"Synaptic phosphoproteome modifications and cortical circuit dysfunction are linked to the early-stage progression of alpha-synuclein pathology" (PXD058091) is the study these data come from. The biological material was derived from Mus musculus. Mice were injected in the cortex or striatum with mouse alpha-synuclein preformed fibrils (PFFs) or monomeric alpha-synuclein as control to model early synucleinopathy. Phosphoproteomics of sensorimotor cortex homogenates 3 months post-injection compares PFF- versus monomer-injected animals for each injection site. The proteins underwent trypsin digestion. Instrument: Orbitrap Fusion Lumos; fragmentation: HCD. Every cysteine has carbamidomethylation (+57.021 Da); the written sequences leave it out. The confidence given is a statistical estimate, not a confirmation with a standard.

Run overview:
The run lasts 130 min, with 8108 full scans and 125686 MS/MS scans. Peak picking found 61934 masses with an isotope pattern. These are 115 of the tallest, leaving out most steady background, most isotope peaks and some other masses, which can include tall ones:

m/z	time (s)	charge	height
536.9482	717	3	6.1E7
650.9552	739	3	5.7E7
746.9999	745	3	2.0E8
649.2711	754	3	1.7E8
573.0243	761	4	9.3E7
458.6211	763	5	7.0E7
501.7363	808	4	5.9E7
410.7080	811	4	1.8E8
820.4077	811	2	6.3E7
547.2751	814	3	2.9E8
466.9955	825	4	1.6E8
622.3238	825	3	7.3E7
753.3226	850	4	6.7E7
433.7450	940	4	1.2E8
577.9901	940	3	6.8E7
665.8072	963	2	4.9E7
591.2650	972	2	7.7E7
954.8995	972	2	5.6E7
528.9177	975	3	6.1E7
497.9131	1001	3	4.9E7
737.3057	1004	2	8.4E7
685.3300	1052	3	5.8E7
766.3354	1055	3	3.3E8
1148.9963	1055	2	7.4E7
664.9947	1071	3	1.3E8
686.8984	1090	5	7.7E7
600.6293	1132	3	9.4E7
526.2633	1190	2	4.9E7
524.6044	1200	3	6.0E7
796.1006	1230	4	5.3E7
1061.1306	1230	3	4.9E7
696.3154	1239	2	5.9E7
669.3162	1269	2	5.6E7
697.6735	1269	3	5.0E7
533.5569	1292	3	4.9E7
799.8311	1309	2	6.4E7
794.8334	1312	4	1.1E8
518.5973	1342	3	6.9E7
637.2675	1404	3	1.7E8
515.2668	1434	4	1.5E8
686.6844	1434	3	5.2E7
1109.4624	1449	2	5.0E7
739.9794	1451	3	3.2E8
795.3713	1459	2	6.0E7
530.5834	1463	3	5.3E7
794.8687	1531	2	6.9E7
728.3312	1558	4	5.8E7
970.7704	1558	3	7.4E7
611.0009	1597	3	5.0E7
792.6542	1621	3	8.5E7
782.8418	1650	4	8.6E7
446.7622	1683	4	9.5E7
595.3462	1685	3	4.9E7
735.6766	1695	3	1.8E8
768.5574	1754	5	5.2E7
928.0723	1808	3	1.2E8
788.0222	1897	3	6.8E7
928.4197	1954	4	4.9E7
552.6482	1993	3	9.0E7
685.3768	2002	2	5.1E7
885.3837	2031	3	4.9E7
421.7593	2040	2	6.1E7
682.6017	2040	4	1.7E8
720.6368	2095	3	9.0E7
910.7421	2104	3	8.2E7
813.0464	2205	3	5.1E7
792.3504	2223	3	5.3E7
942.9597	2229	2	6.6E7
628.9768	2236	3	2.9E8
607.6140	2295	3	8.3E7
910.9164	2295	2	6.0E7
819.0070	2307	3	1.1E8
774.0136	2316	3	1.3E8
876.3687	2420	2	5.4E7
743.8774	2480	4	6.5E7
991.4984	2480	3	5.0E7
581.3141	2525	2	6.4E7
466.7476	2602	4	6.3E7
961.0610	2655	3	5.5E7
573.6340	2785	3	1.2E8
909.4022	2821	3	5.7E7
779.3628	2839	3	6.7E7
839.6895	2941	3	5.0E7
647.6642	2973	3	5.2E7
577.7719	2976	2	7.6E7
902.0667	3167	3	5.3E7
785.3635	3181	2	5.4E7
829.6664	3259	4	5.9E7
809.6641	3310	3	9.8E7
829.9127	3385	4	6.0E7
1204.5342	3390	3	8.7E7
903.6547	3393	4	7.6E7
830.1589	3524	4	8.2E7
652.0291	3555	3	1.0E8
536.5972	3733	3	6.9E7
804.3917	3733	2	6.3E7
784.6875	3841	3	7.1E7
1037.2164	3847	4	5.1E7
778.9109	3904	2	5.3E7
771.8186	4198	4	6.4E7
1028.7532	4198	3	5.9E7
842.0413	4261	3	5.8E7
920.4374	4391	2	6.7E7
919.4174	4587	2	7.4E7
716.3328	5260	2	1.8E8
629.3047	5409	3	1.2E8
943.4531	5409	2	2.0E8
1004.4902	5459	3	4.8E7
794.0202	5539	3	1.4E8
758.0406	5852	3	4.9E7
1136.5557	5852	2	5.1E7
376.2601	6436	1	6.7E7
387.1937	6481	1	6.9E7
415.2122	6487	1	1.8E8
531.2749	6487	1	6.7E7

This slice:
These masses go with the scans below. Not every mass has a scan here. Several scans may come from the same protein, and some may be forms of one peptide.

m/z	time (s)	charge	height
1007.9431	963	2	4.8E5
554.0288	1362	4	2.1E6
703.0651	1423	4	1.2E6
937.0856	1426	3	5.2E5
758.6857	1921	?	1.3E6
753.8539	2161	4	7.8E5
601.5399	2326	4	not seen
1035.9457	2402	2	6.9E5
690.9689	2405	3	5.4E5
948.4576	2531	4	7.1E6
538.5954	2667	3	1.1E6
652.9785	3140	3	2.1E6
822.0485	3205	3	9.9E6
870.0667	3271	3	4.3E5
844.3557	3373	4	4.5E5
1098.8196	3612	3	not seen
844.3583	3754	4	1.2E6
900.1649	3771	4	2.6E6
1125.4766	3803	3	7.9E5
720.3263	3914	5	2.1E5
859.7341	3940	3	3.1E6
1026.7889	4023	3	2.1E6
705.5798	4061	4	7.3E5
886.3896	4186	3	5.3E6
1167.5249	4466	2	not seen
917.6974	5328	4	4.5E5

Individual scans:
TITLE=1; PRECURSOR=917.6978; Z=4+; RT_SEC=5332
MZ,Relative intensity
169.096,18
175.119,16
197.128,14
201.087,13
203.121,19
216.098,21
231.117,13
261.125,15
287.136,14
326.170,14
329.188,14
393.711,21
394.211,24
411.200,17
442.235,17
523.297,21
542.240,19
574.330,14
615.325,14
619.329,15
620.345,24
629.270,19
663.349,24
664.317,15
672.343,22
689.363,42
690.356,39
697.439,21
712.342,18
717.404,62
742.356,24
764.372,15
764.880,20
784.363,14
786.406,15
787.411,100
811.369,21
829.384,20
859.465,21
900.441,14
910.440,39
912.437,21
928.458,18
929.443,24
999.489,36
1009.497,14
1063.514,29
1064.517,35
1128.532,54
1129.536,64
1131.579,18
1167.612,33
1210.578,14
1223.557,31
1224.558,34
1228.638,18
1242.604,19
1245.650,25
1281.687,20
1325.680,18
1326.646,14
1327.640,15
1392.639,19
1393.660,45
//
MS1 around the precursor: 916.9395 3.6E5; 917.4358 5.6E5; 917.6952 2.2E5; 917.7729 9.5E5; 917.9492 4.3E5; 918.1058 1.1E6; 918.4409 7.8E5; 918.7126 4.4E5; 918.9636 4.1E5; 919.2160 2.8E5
Peptide call: GIPPPPQTAPPPPPAPYYFDSGPPPTFS(+79.97)PPPPPGR, moderate, 80%; GIPPPPQTAPPPPPAPYYFDSGPPPT(+79.97)FSPPPPPGR, very low, 10%
The doubt is over which residue is modified.
Protein: SH3 and multiple ankyrin repeat domains protein 3 (Shank3, Q4ACU6)
What each peak is for the leading candidate:
- 175.119: y1
- 329.188: y3
- 393.711: y8-H3PO4 2+
- 523.297: y5
- 620.345: y6
- 663.349: y13-H3PO4 2+
- 712.342: y13 2+
- 717.404: y7
- 784.363: y15 2+
- 859.465: b9
- 1131.579: y11-H3PO4
- 1210.578: y23-H3PO4 2+
- 1228.638: y12-H3PO4
Likely interfering peptide: AYHEQLSVAEITNACFEPANQMVK (3+, m/z 917.44): b5 629.270, y6 690.356, y7 787.411, b7 829.384, b9 999.489, b10 1128.532, y10 1223.557

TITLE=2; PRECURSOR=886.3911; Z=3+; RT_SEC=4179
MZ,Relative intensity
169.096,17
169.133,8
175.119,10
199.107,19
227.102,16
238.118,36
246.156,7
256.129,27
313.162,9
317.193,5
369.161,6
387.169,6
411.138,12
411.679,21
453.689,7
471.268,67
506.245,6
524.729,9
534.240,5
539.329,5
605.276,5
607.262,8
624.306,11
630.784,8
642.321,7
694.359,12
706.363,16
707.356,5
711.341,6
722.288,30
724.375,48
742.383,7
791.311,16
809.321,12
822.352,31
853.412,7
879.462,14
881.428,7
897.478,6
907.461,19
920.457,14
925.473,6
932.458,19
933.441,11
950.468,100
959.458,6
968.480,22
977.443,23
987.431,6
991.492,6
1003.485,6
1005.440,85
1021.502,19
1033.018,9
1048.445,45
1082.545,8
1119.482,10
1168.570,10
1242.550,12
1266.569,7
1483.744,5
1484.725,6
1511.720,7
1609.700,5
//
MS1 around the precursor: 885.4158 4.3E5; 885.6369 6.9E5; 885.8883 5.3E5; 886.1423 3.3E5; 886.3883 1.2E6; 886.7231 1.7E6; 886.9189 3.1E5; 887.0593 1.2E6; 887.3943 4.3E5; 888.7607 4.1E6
Peptide call: SRS(+79.97)PVDSPVPASMFAPEPSS(+79.97)PGAAR, moderate, 80%; SRS(+79.97)PVDSPVPASMFAPEPS(+79.97)SPGAAR, very low, 15%
The doubt is over which residue is modified.
Protein: GTP-binding protein 1 (Gtpbp1, O08582)
What each peak is for the leading candidate:
- 169.096: internal PA
- 175.119: y1
- 199.107: internal PE-CO
- 227.102: internal PE
- 238.118: internal PAS-H2O
- 246.156: y2
- 256.129: internal PAS
- 313.162: b3-H3PO4
- 317.193: y3
- 387.169: internal PASM
- 411.138: b3
- 411.679: y8 2+
- 453.689: b8 2+
- 471.268: y5
- 524.729: y10 2+
- 534.240: internal PASMF
- 605.276: internal PASMFA
- 607.262: b5
- 624.306: b6-H3PO4
- 630.784: b12 2+
- 711.341: b7-H3PO4
- 722.288: b6
- 724.375: y8-H3PO4
- 791.311: b7-H2O
- 809.321: b7
- 822.352: y8
- 853.412: y9-H3PO4
- 907.461: b9-H3PO4
- 950.468: y10-H3PO4
- 977.443: a9
- 987.431: b9-H2O
- 1005.440: b9
- 1021.502: y11-H3PO4
- 1048.445: y10
- 1119.482: y11
- 1168.570: y12-H3PO4
- 1242.550: b12-H2O
- 1511.720: b15-H3PO4
- 1609.700: b15

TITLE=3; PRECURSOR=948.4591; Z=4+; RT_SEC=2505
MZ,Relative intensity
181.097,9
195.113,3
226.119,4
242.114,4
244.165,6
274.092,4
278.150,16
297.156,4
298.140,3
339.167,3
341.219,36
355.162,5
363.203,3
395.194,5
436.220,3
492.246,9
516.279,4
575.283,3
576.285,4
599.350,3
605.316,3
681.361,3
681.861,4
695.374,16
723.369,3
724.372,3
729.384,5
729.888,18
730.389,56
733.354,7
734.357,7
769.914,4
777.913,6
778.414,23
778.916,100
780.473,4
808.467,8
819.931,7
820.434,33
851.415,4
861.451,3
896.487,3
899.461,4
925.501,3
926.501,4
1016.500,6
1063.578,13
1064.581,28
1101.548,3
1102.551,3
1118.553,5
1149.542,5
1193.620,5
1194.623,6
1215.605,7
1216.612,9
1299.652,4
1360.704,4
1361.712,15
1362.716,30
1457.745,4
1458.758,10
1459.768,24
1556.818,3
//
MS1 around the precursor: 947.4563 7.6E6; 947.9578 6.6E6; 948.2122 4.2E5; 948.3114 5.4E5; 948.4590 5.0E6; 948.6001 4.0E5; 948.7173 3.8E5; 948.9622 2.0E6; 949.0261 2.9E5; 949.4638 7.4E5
Peptide call: not identified

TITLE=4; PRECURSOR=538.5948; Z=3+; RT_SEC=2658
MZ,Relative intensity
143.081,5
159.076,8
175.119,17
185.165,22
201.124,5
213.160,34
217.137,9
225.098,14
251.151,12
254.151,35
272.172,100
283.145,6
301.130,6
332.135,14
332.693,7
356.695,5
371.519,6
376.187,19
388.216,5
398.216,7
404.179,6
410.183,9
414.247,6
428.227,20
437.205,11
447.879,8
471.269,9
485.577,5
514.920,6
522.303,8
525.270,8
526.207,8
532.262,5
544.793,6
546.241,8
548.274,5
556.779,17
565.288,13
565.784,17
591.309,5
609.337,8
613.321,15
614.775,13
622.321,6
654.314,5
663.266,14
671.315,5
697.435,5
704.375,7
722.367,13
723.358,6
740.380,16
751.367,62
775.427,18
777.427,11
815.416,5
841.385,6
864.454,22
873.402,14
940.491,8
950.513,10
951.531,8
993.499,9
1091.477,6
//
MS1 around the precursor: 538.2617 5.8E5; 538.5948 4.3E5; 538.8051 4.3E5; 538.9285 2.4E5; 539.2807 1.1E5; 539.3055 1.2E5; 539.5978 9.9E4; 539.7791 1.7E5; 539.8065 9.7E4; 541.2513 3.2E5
Peptide call: ASLLHSMPLHS(+79.97)SPR with an M+1 precursor, high, 90%
Protein: CLIP-associating protein 2 (Clasp2, Q8BRT1)
What each peak is:
- 159.076: b2
- 175.119: y1
- 201.124: internal SL
- 225.098: internal HS
- 251.151: internal LH
- 254.151: b3-H2O
- 272.172: y2
- 283.145: y5-H3PO4 2+
- 332.135: y5 2+
- 388.216: y7-H3PO4 2+
- 428.227: y4-H3PO4
- 437.205: y7 2+
- 447.879: y11 3+
- 522.303: b5
- 526.207: y4
- 532.262: prec-H2O 3+
- 546.241: y9 2+
- 565.288: y5-H3PO4
- 565.784: y10-H3PO4 2+
- 609.337: b6
- 614.775: y10 2+
- 622.321: b12-H3PO4 2+
- 663.266: y5
- 671.315: b12 2+
- 722.367: b7-H2O
- 740.380: b7
- 775.427: y7-H3PO4
- 873.402: y7
- 950.513: b9
- 993.499: y9-H3PO4
- 1091.477: y9

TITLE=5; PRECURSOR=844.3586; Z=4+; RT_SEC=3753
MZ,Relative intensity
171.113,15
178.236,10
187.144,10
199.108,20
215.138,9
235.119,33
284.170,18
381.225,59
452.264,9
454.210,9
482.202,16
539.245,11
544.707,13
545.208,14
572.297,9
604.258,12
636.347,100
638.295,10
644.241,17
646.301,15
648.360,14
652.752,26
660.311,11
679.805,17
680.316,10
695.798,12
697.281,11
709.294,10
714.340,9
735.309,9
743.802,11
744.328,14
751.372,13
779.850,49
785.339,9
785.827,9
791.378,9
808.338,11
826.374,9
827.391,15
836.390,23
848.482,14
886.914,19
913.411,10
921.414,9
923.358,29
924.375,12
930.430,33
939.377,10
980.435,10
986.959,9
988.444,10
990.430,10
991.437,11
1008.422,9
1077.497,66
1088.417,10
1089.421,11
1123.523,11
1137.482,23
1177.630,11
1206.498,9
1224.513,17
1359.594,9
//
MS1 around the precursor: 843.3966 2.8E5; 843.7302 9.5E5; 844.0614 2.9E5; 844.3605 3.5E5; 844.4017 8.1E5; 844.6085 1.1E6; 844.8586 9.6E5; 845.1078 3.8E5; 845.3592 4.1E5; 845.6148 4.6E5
Peptide call: TPS(+79.97)ELHNDNFS(+79.97)LSTIAEGSHPNDDPSAPHK, moderate, 80%; T(+79.97)PSELHNDNFS(+79.97)LSTIAEGSHPNDDPSAPHK, very low, 15%
The doubt is over which residue is modified.
Protein: Isoform 2 of Chondroitin sulfate proteoglycan 5 (Cspg5, Q71M36-2)
What each peak is for the leading candidate:
- 171.113: a2
- 187.144: internal TI-CO
- 199.108: b2
- 215.138: internal TI
- 235.119: internal HP
- 284.170: y2
- 381.225: y3
- 452.264: y4
- 539.245: y10 2+
- 544.707: b9 2+
- 545.208: b9 2+ M+1
- 636.347: y6
- 644.241: internal PS(+79.97)ELH
- 652.752: b11-H3PO4 2+
- 679.805: y13 2+
- 709.294: b12-H3PO4 2+
- 744.328: y14 2+
- 751.372: y7
- 779.850: y15 2+
- 827.391: y16-H2O 2+
- 836.390: y16 2+
- 886.914: y17 2+
- 921.414: y18-H2O 2+
- 930.430: y18 2+
- 980.435: y9
- 986.959: y19 2+
- 990.430: b9-H3PO4
- 991.437: b9-H3PO4 M+1
- 1077.497: y10
- 1088.417: b9
- 1089.421: b9 M+1
- 1137.482: b10-H3PO4

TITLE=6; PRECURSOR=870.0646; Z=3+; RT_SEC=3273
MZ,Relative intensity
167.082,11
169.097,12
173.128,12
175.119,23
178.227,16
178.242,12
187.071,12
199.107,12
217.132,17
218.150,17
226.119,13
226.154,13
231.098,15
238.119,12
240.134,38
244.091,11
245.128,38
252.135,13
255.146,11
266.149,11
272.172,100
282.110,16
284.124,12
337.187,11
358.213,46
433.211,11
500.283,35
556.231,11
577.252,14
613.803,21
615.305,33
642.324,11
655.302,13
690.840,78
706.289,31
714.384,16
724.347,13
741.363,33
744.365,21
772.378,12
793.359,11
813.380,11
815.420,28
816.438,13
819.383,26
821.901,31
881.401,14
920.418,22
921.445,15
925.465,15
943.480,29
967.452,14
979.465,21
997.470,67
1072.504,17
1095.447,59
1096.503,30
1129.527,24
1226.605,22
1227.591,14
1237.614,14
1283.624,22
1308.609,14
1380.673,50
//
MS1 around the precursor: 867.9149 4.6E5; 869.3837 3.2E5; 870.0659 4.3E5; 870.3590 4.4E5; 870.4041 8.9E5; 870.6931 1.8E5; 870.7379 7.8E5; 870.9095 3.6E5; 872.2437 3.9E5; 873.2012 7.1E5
Peptide call: SSS(+79.97)IDGSNVTVTPGPGEQTVDVEPR, very low, 25%; SS(+79.97)SIDGSNVTVTPGPGEQTVDVEPR, very low, 25%; S(+79.97)SSIDGSNVTVTPGPGEQTVDVEPR, very low, 20%; SSSIDGS(+79.97)NVTVTPGPGEQTVDVEPR, very low, 15%; something else, very low, 15%
The doubt is over which residue is modified.
Protein: Transcriptional-regulating factor 1 (Trerf1, Q8BXJ2)
What each peak is for the leading candidate:
- 175.119: y1
- 187.071: internal GE
- 199.107: internal TP
- 244.091: b3-H3PO4
- 252.135: internal PGP
- 255.146: y2-NH3
- 272.172: y2
- 284.124: internal PGE
- 500.283: y4
- 613.803: y11 2+
- 615.305: y5
- 642.324: y12 2+
- 690.840: y13 2+
- 714.384: y6
- 741.363: y14 2+
- 815.420: y7
- 925.465: y8-H2O
- 943.480: y8
- 1129.527: y10
- 1226.605: y11
- 1227.591: b13-H3PO4
- 1283.624: y12
- 1380.673: y13

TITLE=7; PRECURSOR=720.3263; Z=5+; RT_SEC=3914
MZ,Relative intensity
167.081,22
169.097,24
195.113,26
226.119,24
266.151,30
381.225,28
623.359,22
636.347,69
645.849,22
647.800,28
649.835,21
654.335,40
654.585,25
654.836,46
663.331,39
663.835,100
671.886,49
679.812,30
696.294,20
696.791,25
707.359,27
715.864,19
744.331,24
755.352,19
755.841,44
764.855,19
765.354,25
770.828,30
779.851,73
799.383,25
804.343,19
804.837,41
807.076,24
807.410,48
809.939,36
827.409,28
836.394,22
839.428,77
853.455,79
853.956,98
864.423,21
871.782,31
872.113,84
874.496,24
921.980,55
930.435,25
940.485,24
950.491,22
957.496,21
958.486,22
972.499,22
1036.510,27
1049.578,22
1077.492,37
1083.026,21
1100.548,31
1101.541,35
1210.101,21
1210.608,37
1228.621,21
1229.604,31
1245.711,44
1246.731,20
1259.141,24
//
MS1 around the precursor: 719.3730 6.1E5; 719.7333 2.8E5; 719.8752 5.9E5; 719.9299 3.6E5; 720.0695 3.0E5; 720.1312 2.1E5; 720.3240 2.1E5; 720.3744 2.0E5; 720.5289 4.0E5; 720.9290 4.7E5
Peptide call: FRT(+79.97)PSELHNDNFSLSTIAEGSHPNDDPSAPHK, low, 60%; FRTPS(+79.97)ELHNDNFSLSTIAEGSHPNDDPSAPHK, very low, 30%
The doubt is over which residue is modified.
Protein: Isoform 2 of Chondroitin sulfate proteoglycan 5 (Cspg5, Q71M36-2)
What each peak is for the leading candidate:
- 381.225: y3
- 636.347: y6
- 679.812: y13 2+
- 696.294: b11 2+
- 696.791: b11 2+ M+1
- 744.331: y14 2+
- 779.851: y15 2+
- 804.343: b13-H2O 2+
- 804.837: b13-NH3 2+
- 836.394: y16 2+
- 864.423: b15-H3PO4 2+
- 930.435: y18 2+
- 950.491: b8-H3PO4
- 1077.492: y10

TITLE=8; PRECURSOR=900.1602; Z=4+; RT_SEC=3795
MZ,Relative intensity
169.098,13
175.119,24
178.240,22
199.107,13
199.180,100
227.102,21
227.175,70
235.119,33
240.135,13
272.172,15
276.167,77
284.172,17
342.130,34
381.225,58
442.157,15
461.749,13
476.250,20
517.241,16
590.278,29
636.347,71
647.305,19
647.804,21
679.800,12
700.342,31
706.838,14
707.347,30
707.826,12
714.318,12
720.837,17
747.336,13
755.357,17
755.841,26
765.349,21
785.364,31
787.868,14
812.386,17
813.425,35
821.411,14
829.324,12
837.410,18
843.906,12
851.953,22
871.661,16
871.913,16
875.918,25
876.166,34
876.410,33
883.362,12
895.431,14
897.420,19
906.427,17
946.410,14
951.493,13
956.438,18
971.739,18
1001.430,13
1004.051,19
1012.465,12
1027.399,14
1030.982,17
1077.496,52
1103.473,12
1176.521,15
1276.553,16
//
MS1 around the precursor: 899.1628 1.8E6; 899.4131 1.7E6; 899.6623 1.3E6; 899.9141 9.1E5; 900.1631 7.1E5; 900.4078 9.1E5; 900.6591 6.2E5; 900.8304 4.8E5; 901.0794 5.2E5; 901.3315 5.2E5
Peptide call: FRT(+79.97)PSELHNDNFSLSTIAEGSHPNDDPSAPHK, low, 60%; FRTPS(+79.97)ELHNDNFSLSTIAEGSHPNDDPSAPHK, very low, 30%
The doubt is over which residue is modified.
Protein: Isoform 2 of Chondroitin sulfate proteoglycan 5 (Cspg5, Q71M36-2)
What each peak is for the leading candidate:
- 284.172: y2
- 381.225: y3
- 442.157: internal PNDD
- 590.278: b10-H3PO4 2+
- 636.347: y6
- 647.305: b11-H3PO4 2+
- 647.804: b11-H3PO4 2+ M+1
- 700.342: b6-H3PO4
- 720.837: b12-H3PO4 2+
- 747.336: b19 3+
- 813.425: b7-H3PO4
- 1077.496: y10

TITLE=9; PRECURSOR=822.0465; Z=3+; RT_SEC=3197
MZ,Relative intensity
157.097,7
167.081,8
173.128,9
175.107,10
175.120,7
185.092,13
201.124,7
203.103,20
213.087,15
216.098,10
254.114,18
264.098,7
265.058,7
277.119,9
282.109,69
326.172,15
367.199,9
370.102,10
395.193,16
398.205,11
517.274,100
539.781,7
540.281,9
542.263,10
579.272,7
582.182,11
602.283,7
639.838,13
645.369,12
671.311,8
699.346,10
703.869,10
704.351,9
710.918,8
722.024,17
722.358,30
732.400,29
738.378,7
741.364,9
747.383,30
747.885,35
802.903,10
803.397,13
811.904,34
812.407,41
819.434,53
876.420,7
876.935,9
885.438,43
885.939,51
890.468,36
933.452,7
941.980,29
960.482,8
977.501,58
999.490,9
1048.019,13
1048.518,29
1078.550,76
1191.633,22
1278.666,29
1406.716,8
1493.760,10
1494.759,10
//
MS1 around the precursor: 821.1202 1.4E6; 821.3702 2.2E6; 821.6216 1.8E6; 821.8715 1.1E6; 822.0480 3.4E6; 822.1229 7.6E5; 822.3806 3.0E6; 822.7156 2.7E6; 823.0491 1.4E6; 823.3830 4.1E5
Peptide call: TTS(+79.97)PDLFESQSLTSASSKPSSAR, moderate, 70%; TT(+79.97)SPDLFESQSLTSASSKPSSAR, very low, 15%; T(+79.97)TSPDLFESQSLTSASSKPSSAR, very low, 10%
The doubt is over which residue is modified.
Protein: Epsin-2 (Epn2, Q8CHU3)
What each peak is for the leading candidate:
- 173.128: internal SL-CO
- 175.107: a2
- 175.120: y1
- 185.092: b2-H2O
- 201.124: internal SL
- 203.103: b2
- 213.087: internal PD
- 216.098: internal SQ
- 265.058: internal S(+79.97)P
- 277.119: internal FE
- 326.172: internal PDL
- 370.102: b3
- 517.274: y5
- 539.781: y11 2+
- 540.281: y11 2+ M+1
- 582.182: b5
- 602.283: internal PDLFE
- 639.838: y13 2+
- 645.369: y6
- 703.869: y14 2+
- 732.400: y7
- 738.378: y15-H2O 2+
- 747.383: y15 2+
- 747.885: y15 2+ M+1
- 802.903: y16-H2O 2+
- 803.397: y16-NH3 2+
- 811.904: y16 2+
- 812.407: y16 2+ M+1
- 819.434: y8
- 885.438: y17 2+
- 885.939: y17 2+ M+1
- 890.468: y9
- 941.980: y18 2+
- 960.482: y10-NH3
- 977.501: y10
- 999.490: y19 2+
- 1048.019: y20 2+
- 1048.518: y20 2+ M+1
- 1078.550: y11
- 1191.633: y12
- 1278.666: y13
- 1406.716: y14
- 1493.760: y15
- 1494.759: y15 M+1

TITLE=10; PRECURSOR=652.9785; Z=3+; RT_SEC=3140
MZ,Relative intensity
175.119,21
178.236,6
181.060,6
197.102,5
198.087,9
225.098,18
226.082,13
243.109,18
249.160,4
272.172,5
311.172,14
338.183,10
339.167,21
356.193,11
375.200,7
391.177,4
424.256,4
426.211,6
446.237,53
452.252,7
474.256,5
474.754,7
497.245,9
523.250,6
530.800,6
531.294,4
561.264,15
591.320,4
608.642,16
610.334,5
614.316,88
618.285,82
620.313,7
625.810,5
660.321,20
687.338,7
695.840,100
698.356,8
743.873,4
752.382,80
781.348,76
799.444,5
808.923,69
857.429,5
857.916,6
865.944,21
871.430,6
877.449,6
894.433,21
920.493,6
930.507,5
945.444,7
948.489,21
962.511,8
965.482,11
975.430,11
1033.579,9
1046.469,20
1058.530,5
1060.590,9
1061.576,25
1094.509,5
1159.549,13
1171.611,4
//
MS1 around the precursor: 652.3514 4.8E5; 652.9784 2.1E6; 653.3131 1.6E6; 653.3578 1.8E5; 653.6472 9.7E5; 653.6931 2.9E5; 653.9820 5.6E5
Peptide call: QNLLAS(+79.97)REALYGDAAER, very high, 99%
Protein: Voltage-dependent P/Q-type calcium channel subunit alpha-1A (Cacna1a, P97445)
What each peak is:
- 175.119: y1
- 225.098: b2-H2O
- 226.082: b2-NH3
- 243.109: b2
- 338.183: b3-H2O
- 339.167: b3-NH3
- 356.193: b3
- 375.200: y3
- 391.177: y7 2+
- 446.237: y4
- 452.252: b4-NH3
- 523.250: b9-H2O 2+
- 561.264: y5
- 618.285: y6
- 620.313: prec-H3PO4 3+
- 625.810: y11 2+
- 660.321: y12-H3PO4 2+
- 695.840: y13-H3PO4 2+
- 752.382: y14-H3PO4 2+
- 781.348: y7
- 808.923: y15-H3PO4 2+
- 857.916: y15 2+
- 865.944: y16-H3PO4 2+
- 894.433: y8
- 975.430: b8-NH3
- 1046.469: b9-NH3
- 1094.509: y10
- 1159.549: b10-NH3

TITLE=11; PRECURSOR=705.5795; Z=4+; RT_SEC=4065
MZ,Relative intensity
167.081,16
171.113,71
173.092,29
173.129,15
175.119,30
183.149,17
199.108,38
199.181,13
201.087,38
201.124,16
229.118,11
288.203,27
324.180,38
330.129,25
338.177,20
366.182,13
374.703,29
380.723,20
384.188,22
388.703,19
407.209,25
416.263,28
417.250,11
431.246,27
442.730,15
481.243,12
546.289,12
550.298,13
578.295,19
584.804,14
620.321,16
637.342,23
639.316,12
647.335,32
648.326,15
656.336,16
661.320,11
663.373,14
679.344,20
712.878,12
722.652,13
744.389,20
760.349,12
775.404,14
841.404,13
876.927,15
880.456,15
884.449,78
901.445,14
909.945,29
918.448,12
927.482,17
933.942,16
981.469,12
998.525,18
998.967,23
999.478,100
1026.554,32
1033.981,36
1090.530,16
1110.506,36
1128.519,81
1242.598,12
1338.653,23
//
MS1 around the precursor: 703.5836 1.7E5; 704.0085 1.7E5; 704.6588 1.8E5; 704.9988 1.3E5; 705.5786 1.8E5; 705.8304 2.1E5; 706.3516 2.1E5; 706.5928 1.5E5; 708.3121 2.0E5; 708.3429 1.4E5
Peptide call: AEEVILAEDET(+79.97)DVEQRHPFDGALR, high, 90%
Protein: Voltage-dependent P/Q-type calcium channel subunit alpha-1A (Cacna1a, P97445)
What each peak is:
- 173.092: a2
- 175.119: y1
- 201.087: b2
- 288.203: y2
- 330.129: b3
- 416.263: y4
- 712.878: y12 2+
- 775.404: y7
- 933.942: y16-H3PO4 2+
- 1033.981: y18-H3PO4 2+
- 1090.530: y19-H3PO4 2+

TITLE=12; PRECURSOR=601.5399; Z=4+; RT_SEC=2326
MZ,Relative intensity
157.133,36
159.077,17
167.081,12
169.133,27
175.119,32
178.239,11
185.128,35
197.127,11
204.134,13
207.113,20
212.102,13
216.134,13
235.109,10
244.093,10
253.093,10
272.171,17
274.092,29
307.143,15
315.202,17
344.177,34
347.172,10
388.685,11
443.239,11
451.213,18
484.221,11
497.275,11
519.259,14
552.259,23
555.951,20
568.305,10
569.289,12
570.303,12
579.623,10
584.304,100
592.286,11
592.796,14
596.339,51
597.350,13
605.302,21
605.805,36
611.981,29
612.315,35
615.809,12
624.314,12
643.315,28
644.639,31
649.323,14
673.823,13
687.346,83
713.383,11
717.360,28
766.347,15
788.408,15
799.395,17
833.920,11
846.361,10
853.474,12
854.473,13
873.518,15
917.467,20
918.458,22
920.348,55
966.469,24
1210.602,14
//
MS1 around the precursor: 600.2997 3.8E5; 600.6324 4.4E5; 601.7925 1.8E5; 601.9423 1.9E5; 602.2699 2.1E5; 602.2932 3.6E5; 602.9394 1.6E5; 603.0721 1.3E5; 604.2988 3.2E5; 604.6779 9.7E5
Peptide call: LATGEPAS(+79.97)PHDSLGHSGLPPSPAK, moderate, 65%; LATGEPASPHDS(+79.97)LGHSGLPPSPAK, very low, 20%
The doubt is over which residue is modified.
Protein: Voltage-dependent P/Q-type calcium channel subunit alpha-1A (Cacna1a, P97445)
What each peak is for the leading candidate:
- 157.133: a2
- 185.128: b2
- 315.202: y3
- 569.289: b6
- 596.339: y6
- 644.639: y19 3+
- 853.474: y9
- 854.473: y9 M+1
- 917.467: y19-H3PO4 2+

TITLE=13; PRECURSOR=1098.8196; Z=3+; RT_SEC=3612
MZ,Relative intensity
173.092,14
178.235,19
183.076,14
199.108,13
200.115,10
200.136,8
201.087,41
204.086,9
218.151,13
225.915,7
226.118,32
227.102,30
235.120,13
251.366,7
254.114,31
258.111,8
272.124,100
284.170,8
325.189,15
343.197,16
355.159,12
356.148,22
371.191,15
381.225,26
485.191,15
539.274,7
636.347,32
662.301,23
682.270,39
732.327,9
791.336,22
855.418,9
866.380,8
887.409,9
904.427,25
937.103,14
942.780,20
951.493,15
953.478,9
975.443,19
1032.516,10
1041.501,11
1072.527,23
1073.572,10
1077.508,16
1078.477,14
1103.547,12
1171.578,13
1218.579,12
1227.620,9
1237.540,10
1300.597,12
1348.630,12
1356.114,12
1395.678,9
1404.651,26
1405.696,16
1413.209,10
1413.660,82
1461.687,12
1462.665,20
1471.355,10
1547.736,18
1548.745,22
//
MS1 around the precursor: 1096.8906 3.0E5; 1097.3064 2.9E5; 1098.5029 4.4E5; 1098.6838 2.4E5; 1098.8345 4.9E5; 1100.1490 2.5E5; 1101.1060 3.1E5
Peptide call: TPS(+79.97)ELHNDNFSLSTIAEGSHPNDDPSAPHK, very low, 20%; T(+79.97)PSELHNDNFSLSTIAEGSHPNDDPSAPHK, very low, 20%; TPSELHNDNFS(+79.97)LSTIAEGSHPNDDPSAPHK, very low, 5%; TPSELHNDNFSLSTIAEGS(+79.97)HPNDDPSAPHK, very low, 5%; something else, low, 50%
The doubt is over which residue is modified.
Protein: Isoform 2 of Chondroitin sulfate proteoglycan 5 (Cspg5, Q71M36-2), if the peptide is right
What each peak is for the leading candidate:
- 199.108: b2
- 284.170: y2
- 381.225: y3
- 636.347: y6
- 855.418: b16-H3PO4 2+
- 1077.508: y10
- 1218.579: y23 2+

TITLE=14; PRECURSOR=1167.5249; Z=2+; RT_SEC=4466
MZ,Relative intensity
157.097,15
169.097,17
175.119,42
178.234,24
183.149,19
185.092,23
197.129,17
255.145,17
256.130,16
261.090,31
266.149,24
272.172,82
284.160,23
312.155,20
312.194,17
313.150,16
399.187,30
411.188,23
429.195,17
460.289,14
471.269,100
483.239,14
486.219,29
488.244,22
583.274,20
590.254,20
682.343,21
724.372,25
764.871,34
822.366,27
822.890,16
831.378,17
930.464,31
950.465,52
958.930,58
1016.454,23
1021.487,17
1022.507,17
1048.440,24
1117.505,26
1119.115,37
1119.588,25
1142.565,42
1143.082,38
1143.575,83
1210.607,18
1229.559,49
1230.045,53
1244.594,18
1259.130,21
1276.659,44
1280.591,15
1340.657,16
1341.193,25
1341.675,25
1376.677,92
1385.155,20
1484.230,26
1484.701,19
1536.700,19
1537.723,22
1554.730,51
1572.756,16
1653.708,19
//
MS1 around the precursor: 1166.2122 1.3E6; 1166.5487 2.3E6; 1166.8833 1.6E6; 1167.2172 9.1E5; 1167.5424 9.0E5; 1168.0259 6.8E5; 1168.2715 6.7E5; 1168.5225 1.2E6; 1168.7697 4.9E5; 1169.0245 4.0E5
Peptide call: SPVDSPVPASMFAPEPSS(+79.97)PGAAR, moderate, 70%; SPVDSPVPASMFAPEPS(+79.97)SPGAAR, very low, 30%
The doubt is over which residue is modified.
Protein: GTP-binding protein 1 (Gtpbp1, O08582)
What each peak is for the leading candidate:
- 157.097: a2
- 175.119: y1
- 185.092: b2
- 256.130: internal PAS
- 266.149: b3-H2O
- 284.160: b3
- 312.155: internal PVD
- 399.187: b4
- 411.188: internal PEPS
- 471.269: y5
- 486.219: b5
- 583.274: b6
- 682.343: b7
- 724.372: y8-H3PO4
- 950.465: y10-H3PO4
- 1048.440: y10
- 1554.730: y16-H3PO4

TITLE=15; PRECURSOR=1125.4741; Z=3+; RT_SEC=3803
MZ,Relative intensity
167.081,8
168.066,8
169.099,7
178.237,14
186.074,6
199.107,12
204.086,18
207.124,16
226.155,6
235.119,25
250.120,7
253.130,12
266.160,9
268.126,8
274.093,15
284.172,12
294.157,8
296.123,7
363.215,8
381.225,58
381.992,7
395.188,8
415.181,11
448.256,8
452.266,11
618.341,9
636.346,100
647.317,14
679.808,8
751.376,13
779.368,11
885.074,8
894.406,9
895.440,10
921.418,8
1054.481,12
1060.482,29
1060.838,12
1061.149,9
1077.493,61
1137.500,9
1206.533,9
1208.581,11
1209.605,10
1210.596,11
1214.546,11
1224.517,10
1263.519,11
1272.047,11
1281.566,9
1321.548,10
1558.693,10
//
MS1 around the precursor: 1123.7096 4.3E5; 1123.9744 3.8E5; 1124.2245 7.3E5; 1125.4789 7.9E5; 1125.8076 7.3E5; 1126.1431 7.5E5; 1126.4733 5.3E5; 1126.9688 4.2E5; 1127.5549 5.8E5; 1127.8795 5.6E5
Peptide call: TPSELHNDNFS(+79.97)LS(+79.97)TIAEGSHPNDDPSAPHK, low, 60%; TPSELHNDNFS(+79.97)LST(+79.97)IAEGSHPNDDPSAPHK, very low, 25%; TPSELHNDNFSLS(+79.97)T(+79.97)IAEGSHPNDDPSAPHK, very low, 5%
The doubt is over which residue is modified.
Protein: Isoform 2 of Chondroitin sulfate proteoglycan 5 (Cspg5, Q71M36-2)
What each peak is for the leading candidate:
- 199.107: b2
- 207.124: internal HP-CO
- 235.119: internal HP
- 266.160: y2-H2O
- 268.126: b3-H2O
- 284.172: y2
- 363.215: y3-H2O
- 381.225: y3
- 415.181: b4
- 452.266: y4
- 618.341: y6-H2O
- 636.346: y6
- 647.317: b6-H2O
- 679.808: y13 2+
- 751.376: y7
- 779.368: b7
- 894.406: b8
- 921.418: y18-H3PO4 2+
- 1060.482: y10-NH3
- 1077.493: y10
- 1137.500: b10-H2O
- 1214.546: y11
- 1224.517: b11-H3PO4
- 1263.519: b23-H3PO4 2+
- 1558.693: y15

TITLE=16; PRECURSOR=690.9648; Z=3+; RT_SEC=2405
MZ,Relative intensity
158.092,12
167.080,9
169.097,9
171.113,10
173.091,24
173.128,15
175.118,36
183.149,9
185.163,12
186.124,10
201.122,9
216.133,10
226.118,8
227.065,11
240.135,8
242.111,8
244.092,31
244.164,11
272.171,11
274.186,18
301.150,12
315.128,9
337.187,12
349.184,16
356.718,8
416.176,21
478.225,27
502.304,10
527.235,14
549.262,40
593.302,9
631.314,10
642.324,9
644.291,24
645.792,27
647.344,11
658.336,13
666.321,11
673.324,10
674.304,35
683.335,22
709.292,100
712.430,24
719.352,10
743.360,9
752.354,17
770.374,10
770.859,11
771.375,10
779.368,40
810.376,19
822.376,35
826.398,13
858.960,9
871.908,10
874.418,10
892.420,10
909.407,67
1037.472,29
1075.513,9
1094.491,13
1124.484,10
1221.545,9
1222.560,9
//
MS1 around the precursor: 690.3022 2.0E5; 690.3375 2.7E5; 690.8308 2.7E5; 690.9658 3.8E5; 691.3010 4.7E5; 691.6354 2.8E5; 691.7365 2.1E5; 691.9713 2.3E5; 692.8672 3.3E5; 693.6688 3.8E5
Peptide call: TAQDPGIS(+79.97)PSQSLCAESSR, high, 95%
Protein: Cerebral cavernous malformations protein 2 homolog (Ccm2, Q8K2Y9)
What each peak is:
- 158.092: y1-NH3
- 171.113: internal GI
- 173.091: b2
- 173.128: internal SL-CO
- 175.118: y1
- 201.122: internal SL
- 244.092: internal QD
- 301.150: b3
- 315.128: internal AQD
- 349.184: y3
- 416.176: b4
- 478.225: y4
- 549.262: y5
- 645.792: y12-H3PO4 2+
- 683.335: b7
- 709.292: y6
- 752.354: b8-H3PO4
- 779.368: y15-H3PO4 2+
- 822.376: y7
- 909.407: y8
- 1037.472: y9
- 1221.545: y11

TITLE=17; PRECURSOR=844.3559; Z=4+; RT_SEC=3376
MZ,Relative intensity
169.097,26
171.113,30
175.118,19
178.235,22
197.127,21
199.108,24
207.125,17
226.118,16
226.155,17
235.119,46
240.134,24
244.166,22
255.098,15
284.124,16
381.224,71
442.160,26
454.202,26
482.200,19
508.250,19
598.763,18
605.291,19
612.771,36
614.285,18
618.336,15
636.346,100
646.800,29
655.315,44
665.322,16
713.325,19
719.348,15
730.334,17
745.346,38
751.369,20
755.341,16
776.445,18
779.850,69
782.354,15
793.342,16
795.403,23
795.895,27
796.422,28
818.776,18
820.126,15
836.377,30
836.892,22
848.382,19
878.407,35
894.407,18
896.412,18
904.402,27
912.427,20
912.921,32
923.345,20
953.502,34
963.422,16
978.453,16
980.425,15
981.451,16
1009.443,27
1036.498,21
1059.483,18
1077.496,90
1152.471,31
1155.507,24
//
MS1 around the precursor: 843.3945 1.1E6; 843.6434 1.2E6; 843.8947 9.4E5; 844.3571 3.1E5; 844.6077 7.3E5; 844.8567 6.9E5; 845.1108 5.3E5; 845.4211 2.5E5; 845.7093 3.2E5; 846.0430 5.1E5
Peptide call: TPSELHNDNFS(+79.97)LS(+79.97)TIAEGSHPNDDPSAPHK, low, 55%; TPSELHNDNFS(+79.97)LST(+79.97)IAEGSHPNDDPSAPHK, very low, 15%; TPSELHNDNFSLS(+79.97)T(+79.97)IAEGSHPNDDPSAPHK, very low, 10%; something else, very low, 20%
The doubt is over which residue is modified.
Protein: Isoform 2 of Chondroitin sulfate proteoglycan 5 (Cspg5, Q71M36-2), if the peptide is right
What each peak is for the leading candidate:
- 171.113: a2
- 199.108: b2
- 381.224: y3
- 442.160: internal PNDD
- 612.771: b11-H3PO4 2+
- 618.336: y6-H2O
- 636.346: y6
- 665.322: b6
- 751.369: y7
- 779.850: y15 2+
- 836.377: y16 2+
- 848.382: y8-H2O
- 878.407: y17-NH3 2+
- 894.407: b8
- 963.422: y9-NH3
- 1059.483: y10-H2O
- 1077.496: y10
- 1155.507: b10

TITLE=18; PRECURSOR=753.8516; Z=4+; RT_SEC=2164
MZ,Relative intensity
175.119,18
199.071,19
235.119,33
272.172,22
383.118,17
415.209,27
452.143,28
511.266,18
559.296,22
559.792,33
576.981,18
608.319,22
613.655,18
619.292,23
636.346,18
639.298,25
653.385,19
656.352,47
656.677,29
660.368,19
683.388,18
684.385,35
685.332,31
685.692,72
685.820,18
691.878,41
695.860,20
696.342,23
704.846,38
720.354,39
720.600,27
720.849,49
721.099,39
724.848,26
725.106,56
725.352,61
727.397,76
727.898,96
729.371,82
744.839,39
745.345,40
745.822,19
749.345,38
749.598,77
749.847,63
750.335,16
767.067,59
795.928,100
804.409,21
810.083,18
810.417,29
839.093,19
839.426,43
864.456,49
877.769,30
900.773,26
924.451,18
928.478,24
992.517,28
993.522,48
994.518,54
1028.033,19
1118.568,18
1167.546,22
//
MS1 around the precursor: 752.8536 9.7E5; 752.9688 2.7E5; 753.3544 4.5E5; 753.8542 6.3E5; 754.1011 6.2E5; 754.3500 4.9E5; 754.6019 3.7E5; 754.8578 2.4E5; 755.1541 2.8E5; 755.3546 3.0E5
Peptide call: QSS(+79.97)DSELMAQQHHAASTGLASAAGPARPR, low, 40%; QSSDS(+79.97)ELMAQQHHAASTGLASAAGPARPR, low, 40%; QS(+79.97)SDSELMAQQHHAASTGLASAAGPARPR, very low, 15%
The doubt is over which residue is modified.
Protein: SH3 and multiple ankyrin repeat domains protein 3 (Shank3, Q4ACU6)
What each peak is for the leading candidate:
- 175.119: y1
- 199.071: b2-NH3
- 272.172: y2
- 653.385: y6
- 685.692: y21 3+
- 691.878: y15 2+
- 727.397: y16 2+
- 727.898: y16 2+ M+1
- 729.371: y22 3+
- 749.345: prec-H2O 4+
- 749.598: prec-NH3 4+
- 749.847: prec-NH3 4+ M+1
- 767.067: y23 3+
- 795.928: y17 2+
- 810.083: y24 3+
- 810.417: y24 3+ M+1
- 839.093: y25 3+
- 839.426: y25 3+ M+1
- 864.456: y18 2+
- 928.478: y19 2+
- 992.517: y20 2+
- 1028.033: y21 2+

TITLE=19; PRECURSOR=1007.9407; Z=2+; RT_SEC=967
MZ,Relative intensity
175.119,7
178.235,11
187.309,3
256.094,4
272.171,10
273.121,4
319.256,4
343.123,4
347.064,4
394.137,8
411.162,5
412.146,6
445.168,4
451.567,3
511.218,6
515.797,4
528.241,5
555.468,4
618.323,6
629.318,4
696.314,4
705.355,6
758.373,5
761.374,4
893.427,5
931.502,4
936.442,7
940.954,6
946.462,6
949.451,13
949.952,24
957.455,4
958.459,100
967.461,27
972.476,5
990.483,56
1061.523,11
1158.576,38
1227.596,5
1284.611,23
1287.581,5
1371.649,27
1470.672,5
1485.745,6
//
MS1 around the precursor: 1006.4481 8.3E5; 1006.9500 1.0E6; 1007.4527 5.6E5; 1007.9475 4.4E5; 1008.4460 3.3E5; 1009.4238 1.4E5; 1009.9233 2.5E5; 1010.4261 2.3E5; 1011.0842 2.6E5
Peptide call: QGSSSVSGS(+79.97)PAPSTSGTSTPR, very high, 98%
Protein: Voltage-dependent P/Q-type calcium channel subunit alpha-1A (Cacna1a, P97445)
What each peak is:
- 175.119: y1
- 256.094: b3-NH3
- 272.171: y2
- 273.121: b3
- 343.123: b4-NH3
- 528.241: b6-H2O
- 618.323: y6
- 705.355: y7
- 893.427: y9
- 972.476: y10-H2O
- 990.483: y10
- 1061.523: y11
- 1158.576: y12
- 1227.596: y13-H3PO4
- 1284.611: y14-H3PO4
- 1371.649: y15-H3PO4

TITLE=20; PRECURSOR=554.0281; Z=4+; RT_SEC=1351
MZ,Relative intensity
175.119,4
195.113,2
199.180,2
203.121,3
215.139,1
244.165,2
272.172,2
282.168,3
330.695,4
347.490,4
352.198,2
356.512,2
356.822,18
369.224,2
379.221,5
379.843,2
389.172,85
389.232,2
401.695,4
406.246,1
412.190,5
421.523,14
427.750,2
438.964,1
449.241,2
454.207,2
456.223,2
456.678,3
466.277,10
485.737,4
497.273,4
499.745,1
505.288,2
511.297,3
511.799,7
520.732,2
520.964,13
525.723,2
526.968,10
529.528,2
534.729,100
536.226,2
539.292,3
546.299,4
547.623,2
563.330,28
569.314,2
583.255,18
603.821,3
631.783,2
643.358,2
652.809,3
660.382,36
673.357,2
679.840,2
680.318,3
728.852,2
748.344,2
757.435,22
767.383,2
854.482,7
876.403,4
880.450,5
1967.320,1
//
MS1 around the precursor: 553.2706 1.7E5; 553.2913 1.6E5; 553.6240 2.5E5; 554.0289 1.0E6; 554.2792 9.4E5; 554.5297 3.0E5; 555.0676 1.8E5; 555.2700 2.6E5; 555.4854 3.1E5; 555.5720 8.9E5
Peptide call: GARECMPHHPVSPSEPRLR, low, 60%; something else, low, 40%
Protein: Predicted gene, 17455 (Gm17455, G3UW87), if the peptide is right
What each peak is:
- 175.119: y1
- 379.221: y6 2+
- 427.750: y7 2+
- 511.799: y9-H2O 2+
- 569.314: y10 2+
- 680.318: b12 2+
- 757.435: y6
- 854.482: y7
- 876.403: b16-H2O 2+

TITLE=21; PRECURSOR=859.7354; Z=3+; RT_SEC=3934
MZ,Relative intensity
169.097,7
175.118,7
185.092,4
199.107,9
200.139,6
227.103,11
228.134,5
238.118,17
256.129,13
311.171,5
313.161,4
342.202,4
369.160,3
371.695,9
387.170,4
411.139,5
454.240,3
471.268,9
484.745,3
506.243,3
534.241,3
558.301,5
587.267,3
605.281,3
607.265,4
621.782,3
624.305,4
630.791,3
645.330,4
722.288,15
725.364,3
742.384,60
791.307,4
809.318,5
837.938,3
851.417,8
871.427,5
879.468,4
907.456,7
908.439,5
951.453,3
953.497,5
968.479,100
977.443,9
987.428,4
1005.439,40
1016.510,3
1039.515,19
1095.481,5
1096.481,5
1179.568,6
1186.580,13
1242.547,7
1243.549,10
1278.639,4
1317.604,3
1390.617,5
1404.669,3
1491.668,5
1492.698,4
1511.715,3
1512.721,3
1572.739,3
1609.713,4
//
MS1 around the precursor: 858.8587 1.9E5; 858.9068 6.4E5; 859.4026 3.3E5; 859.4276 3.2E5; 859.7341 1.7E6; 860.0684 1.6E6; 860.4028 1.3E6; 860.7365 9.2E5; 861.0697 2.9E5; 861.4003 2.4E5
Peptide call: SRS(+79.97)PVDSPVPASMFAPEPSSPGAAR, high, 90%; S(+79.97)RSPVDSPVPASMFAPEPSSPGAAR, very low, 10%
The doubt is over which residue is modified.
Protein: GTP-binding protein 1 (Gtpbp1, O08582)
What each peak is for the leading candidate:
- 169.097: internal PA
- 175.118: y1
- 185.092: internal SP
- 199.107: internal PE-CO
- 227.103: internal PE
- 238.118: internal PAS-H2O
- 256.129: internal PAS
- 313.161: b3-H3PO4
- 371.695: y8 2+
- 387.170: internal PASM
- 411.139: b3
- 454.240: y5-NH3
- 471.268: y5
- 484.745: y10 2+
- 534.241: internal PASMF
- 558.301: y6
- 587.267: b11 2+
- 607.265: b5
- 621.782: b12-H2O 2+
- 624.305: b6-H3PO4
- 630.791: b12 2+
- 645.330: y7
- 722.288: b6
- 725.364: y8-NH3
- 742.384: y8
- 791.307: b7-H2O
- 809.318: b7
- 871.427: y9
- 907.456: b9-H3PO4
- 951.453: y10-NH3
- 968.479: y10
- 977.443: y20-NH3 2+
- 987.428: b9-H2O
- 1005.439: b9
- 1039.515: y11
- 1186.580: y12
- 1242.547: b12-H2O
- 1243.549: b12-NH3
- 1404.669: y14
- 1511.715: b15-H3PO4
- 1512.721: b15-H3PO4 M+1
- 1572.739: y16
- 1609.713: b15

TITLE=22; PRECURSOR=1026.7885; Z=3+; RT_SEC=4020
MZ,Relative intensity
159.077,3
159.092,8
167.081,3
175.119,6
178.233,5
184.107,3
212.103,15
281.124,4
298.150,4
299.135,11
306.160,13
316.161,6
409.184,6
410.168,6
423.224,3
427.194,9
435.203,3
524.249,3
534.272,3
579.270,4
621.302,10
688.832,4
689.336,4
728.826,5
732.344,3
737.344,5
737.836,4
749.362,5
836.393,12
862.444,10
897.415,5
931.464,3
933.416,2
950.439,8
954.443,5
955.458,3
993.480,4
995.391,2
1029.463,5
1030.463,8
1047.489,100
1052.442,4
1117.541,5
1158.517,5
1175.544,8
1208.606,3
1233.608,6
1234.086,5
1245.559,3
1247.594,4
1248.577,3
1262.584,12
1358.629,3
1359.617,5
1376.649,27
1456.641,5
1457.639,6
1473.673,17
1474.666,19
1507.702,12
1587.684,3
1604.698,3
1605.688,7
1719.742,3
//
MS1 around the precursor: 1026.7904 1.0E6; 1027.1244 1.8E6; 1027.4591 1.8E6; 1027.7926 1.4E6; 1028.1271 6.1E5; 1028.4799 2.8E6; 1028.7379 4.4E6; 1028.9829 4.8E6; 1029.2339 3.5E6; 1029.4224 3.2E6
Peptide call: TGTWS(+79.97)PERGPPIDMPNSQPNSQSVEMR, moderate, 75%; TGT(+79.97)WSPERGPPIDMPNSQPNSQSVEMR, very low, 20%
The doubt is over which residue is modified.
Protein: Voltage-dependent P/Q-type calcium channel subunit alpha-1A (Cacna1a, P97445)
What each peak is for the leading candidate:
- 159.077: b2
- 159.092: imm W
- 175.119: y1
- 184.107: internal PN-CO
- 212.103: internal PN
- 281.124: internal PNS-H2O
- 299.135: internal PNS
- 306.160: y2
- 423.224: internal PPID
- 427.194: internal PNSQ
- 435.203: y3
- 524.249: y9 2+
- 534.272: y4
- 579.270: y10-H2O 2+
- 621.302: y5
- 688.832: b13-H3PO4 2+
- 689.336: b13-H3PO4 2+ M+1
- 728.826: b13-H2O 2+
- 732.344: y6-NH3
- 737.344: y13 2+
- 749.362: y6
- 836.393: y7
- 897.415: b8-H3PO4
- 933.416: y8-NH3
- 950.439: y8
- 954.443: b9-H3PO4
- 995.391: b8
- 1030.463: y9-NH3
- 1047.489: y9
- 1158.517: y10-NH3
- 1175.544: y10
- 1245.559: y11-NH3
- 1262.584: y11
- 1358.629: y12-H2O
- 1359.617: b12
- 1456.641: b13-H2O
- 1457.639: b13-H2O M+1
- 1473.673: y13
- 1474.666: y13 M+1
- 1507.702: b14-H3PO4
- 1587.684: b14-H2O
- 1604.698: y14
- 1605.688: b14
- 1719.742: y15

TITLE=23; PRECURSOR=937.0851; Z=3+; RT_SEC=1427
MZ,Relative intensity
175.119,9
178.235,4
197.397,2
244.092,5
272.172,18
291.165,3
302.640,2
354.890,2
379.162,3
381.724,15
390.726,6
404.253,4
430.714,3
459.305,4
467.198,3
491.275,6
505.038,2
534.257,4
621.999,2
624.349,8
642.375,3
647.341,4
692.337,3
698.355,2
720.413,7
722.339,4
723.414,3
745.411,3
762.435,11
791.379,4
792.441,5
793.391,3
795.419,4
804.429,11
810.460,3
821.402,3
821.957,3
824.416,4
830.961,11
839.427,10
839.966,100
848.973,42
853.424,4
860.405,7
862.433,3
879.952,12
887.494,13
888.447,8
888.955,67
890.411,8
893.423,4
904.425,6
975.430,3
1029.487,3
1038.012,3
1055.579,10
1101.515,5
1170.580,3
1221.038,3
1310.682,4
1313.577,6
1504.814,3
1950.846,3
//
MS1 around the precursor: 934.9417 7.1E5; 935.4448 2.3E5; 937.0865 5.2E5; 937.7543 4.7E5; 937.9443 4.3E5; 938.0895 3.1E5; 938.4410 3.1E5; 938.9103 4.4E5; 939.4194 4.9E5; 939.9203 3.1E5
Peptide call: GADYTEPDSPREPPGGAHDPAPRS(+79.97)PR, high, 90%
Protein: Voltage-dependent P/Q-type calcium channel subunit alpha-1A (Cacna1a, P97445)
What each peak is:
- 175.119: y1
- 244.092: b3
- 272.172: y2
- 381.724: y7-H3PO4 2+
- 430.714: y7 2+
- 692.337: y5
- 762.435: y7-H3PO4
- 860.405: y7
- 888.447: y17-H3PO4 2+
- 904.425: prec-H3PO4 3+
- 975.430: y8
- 1029.487: y19-H2O 2+
- 1038.012: y20-H3PO4 2+

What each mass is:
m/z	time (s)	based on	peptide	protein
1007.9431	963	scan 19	QGSSSVSGS(+79.97)PAPSTSGTSTPR	Cacna1a
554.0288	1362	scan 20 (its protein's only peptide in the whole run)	GARECMPHHPVSPSEPRLR (uncertain)	Predicted gene, 17455 (G3UW87), if the peptide is right (rests on one peptide)
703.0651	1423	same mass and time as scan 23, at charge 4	GADYTEPDSPREPPGGAHDPAPRS(+79.97)PR	Cacna1a
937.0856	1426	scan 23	GADYTEPDSPREPPGGAHDPAPRS(+79.97)PR	Cacna1a
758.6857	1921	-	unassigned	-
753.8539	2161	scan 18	QSS(+79.97)DSELMAQQHHAASTGLASAAGPARPR (site uncertain)	Shank3
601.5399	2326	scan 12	LATGEPAS(+79.97)PHDSLGHSGLPPSPAK (site uncertain)	Cacna1a
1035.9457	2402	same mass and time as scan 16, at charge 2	TAQDPGIS(+79.97)PSQSLCAESSR	Ccm2
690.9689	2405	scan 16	TAQDPGIS(+79.97)PSQSLCAESSR	Ccm2
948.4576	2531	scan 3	unassigned	-
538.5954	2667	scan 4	ASLLHSMPLHS(+79.97)SPR with an M+1 precursor	Clasp2
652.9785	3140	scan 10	QNLLAS(+79.97)REALYGDAAER	Cacna1a
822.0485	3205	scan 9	TTS(+79.97)PDLFESQSLTSASSKPSSAR (site uncertain)	Epn2
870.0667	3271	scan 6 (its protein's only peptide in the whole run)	SSS(+79.97)IDGSNVTVTPGPGEQTVDVEPR (site uncertain)	Trerf1 (rests on one peptide)
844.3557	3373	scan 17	TPSELHNDNFS(+79.97)LS(+79.97)TIAEGSHPNDDPSAPHK (uncertain)	Cspg5, if the peptide is right
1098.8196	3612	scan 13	TPS(+79.97)ELHNDNFSLSTIAEGSHPNDDPSAPHK (only a guess)	Cspg5, if the peptide is right
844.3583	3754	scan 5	TPS(+79.97)ELHNDNFS(+79.97)LSTIAEGSHPNDDPSAPHK (site uncertain)	Cspg5
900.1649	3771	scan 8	FRT(+79.97)PSELHNDNFSLSTIAEGSHPNDDPSAPHK (site uncertain)	Cspg5
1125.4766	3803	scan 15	TPSELHNDNFS(+79.97)LS(+79.97)TIAEGSHPNDDPSAPHK (site uncertain)	Cspg5
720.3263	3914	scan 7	FRT(+79.97)PSELHNDNFSLSTIAEGSHPNDDPSAPHK (site uncertain)	Cspg5
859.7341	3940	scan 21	SRS(+79.97)PVDSPVPASMFAPEPSSPGAAR (site uncertain)	Gtpbp1
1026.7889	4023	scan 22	TGTWS(+79.97)PERGPPIDMPNSQPNSQSVEMR (site uncertain)	Cacna1a
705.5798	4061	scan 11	AEEVILAEDET(+79.97)DVEQRHPFDGALR	Cacna1a
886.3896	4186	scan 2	SRS(+79.97)PVDSPVPASMFAPEPSS(+79.97)PGAAR (site uncertain)	Gtpbp1
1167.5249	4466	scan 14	SPVDSPVPASMFAPEPSS(+79.97)PGAAR (site uncertain)	Gtpbp1
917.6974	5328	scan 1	GIPPPPQTAPPPPPAPYYFDSGPPPTFS(+79.97)PPPPPGR (site uncertain)	Shank3

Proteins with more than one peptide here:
- Scans 1 and 18: 2 peptides of SH3 and multiple ankyrin repeat domains protein 3 (Shank3, Q4ACU6). These scans cover residues 811-845 and 1436-1464 of its 1730 residues.
- Scans 2, 14 and 21: 2 peptides of GTP-binding protein 1 (Gtpbp1, O08582). These scans cover residues 6-30 of its 668 residues.
- Scans 5, 7, 8 and 15: 2 peptides of Isoform 2 of Chondroitin sulfate proteoglycan 5 (Cspg5, Q71M36-2). These scans cover residues 463-494 of its 539 residues. Scans 13 and 17 may belong here too.
- Scans 10, 11, 12, 19, 22 and 23: 6 peptides of Voltage-dependent P/Q-type calcium channel subunit alpha-1A (Cacna1a, P97445). These scans cover residues 401-424, 787-803, 1031-1054, 1994-2020, 2212-2232 and 2295-2320 of its 2368 residues.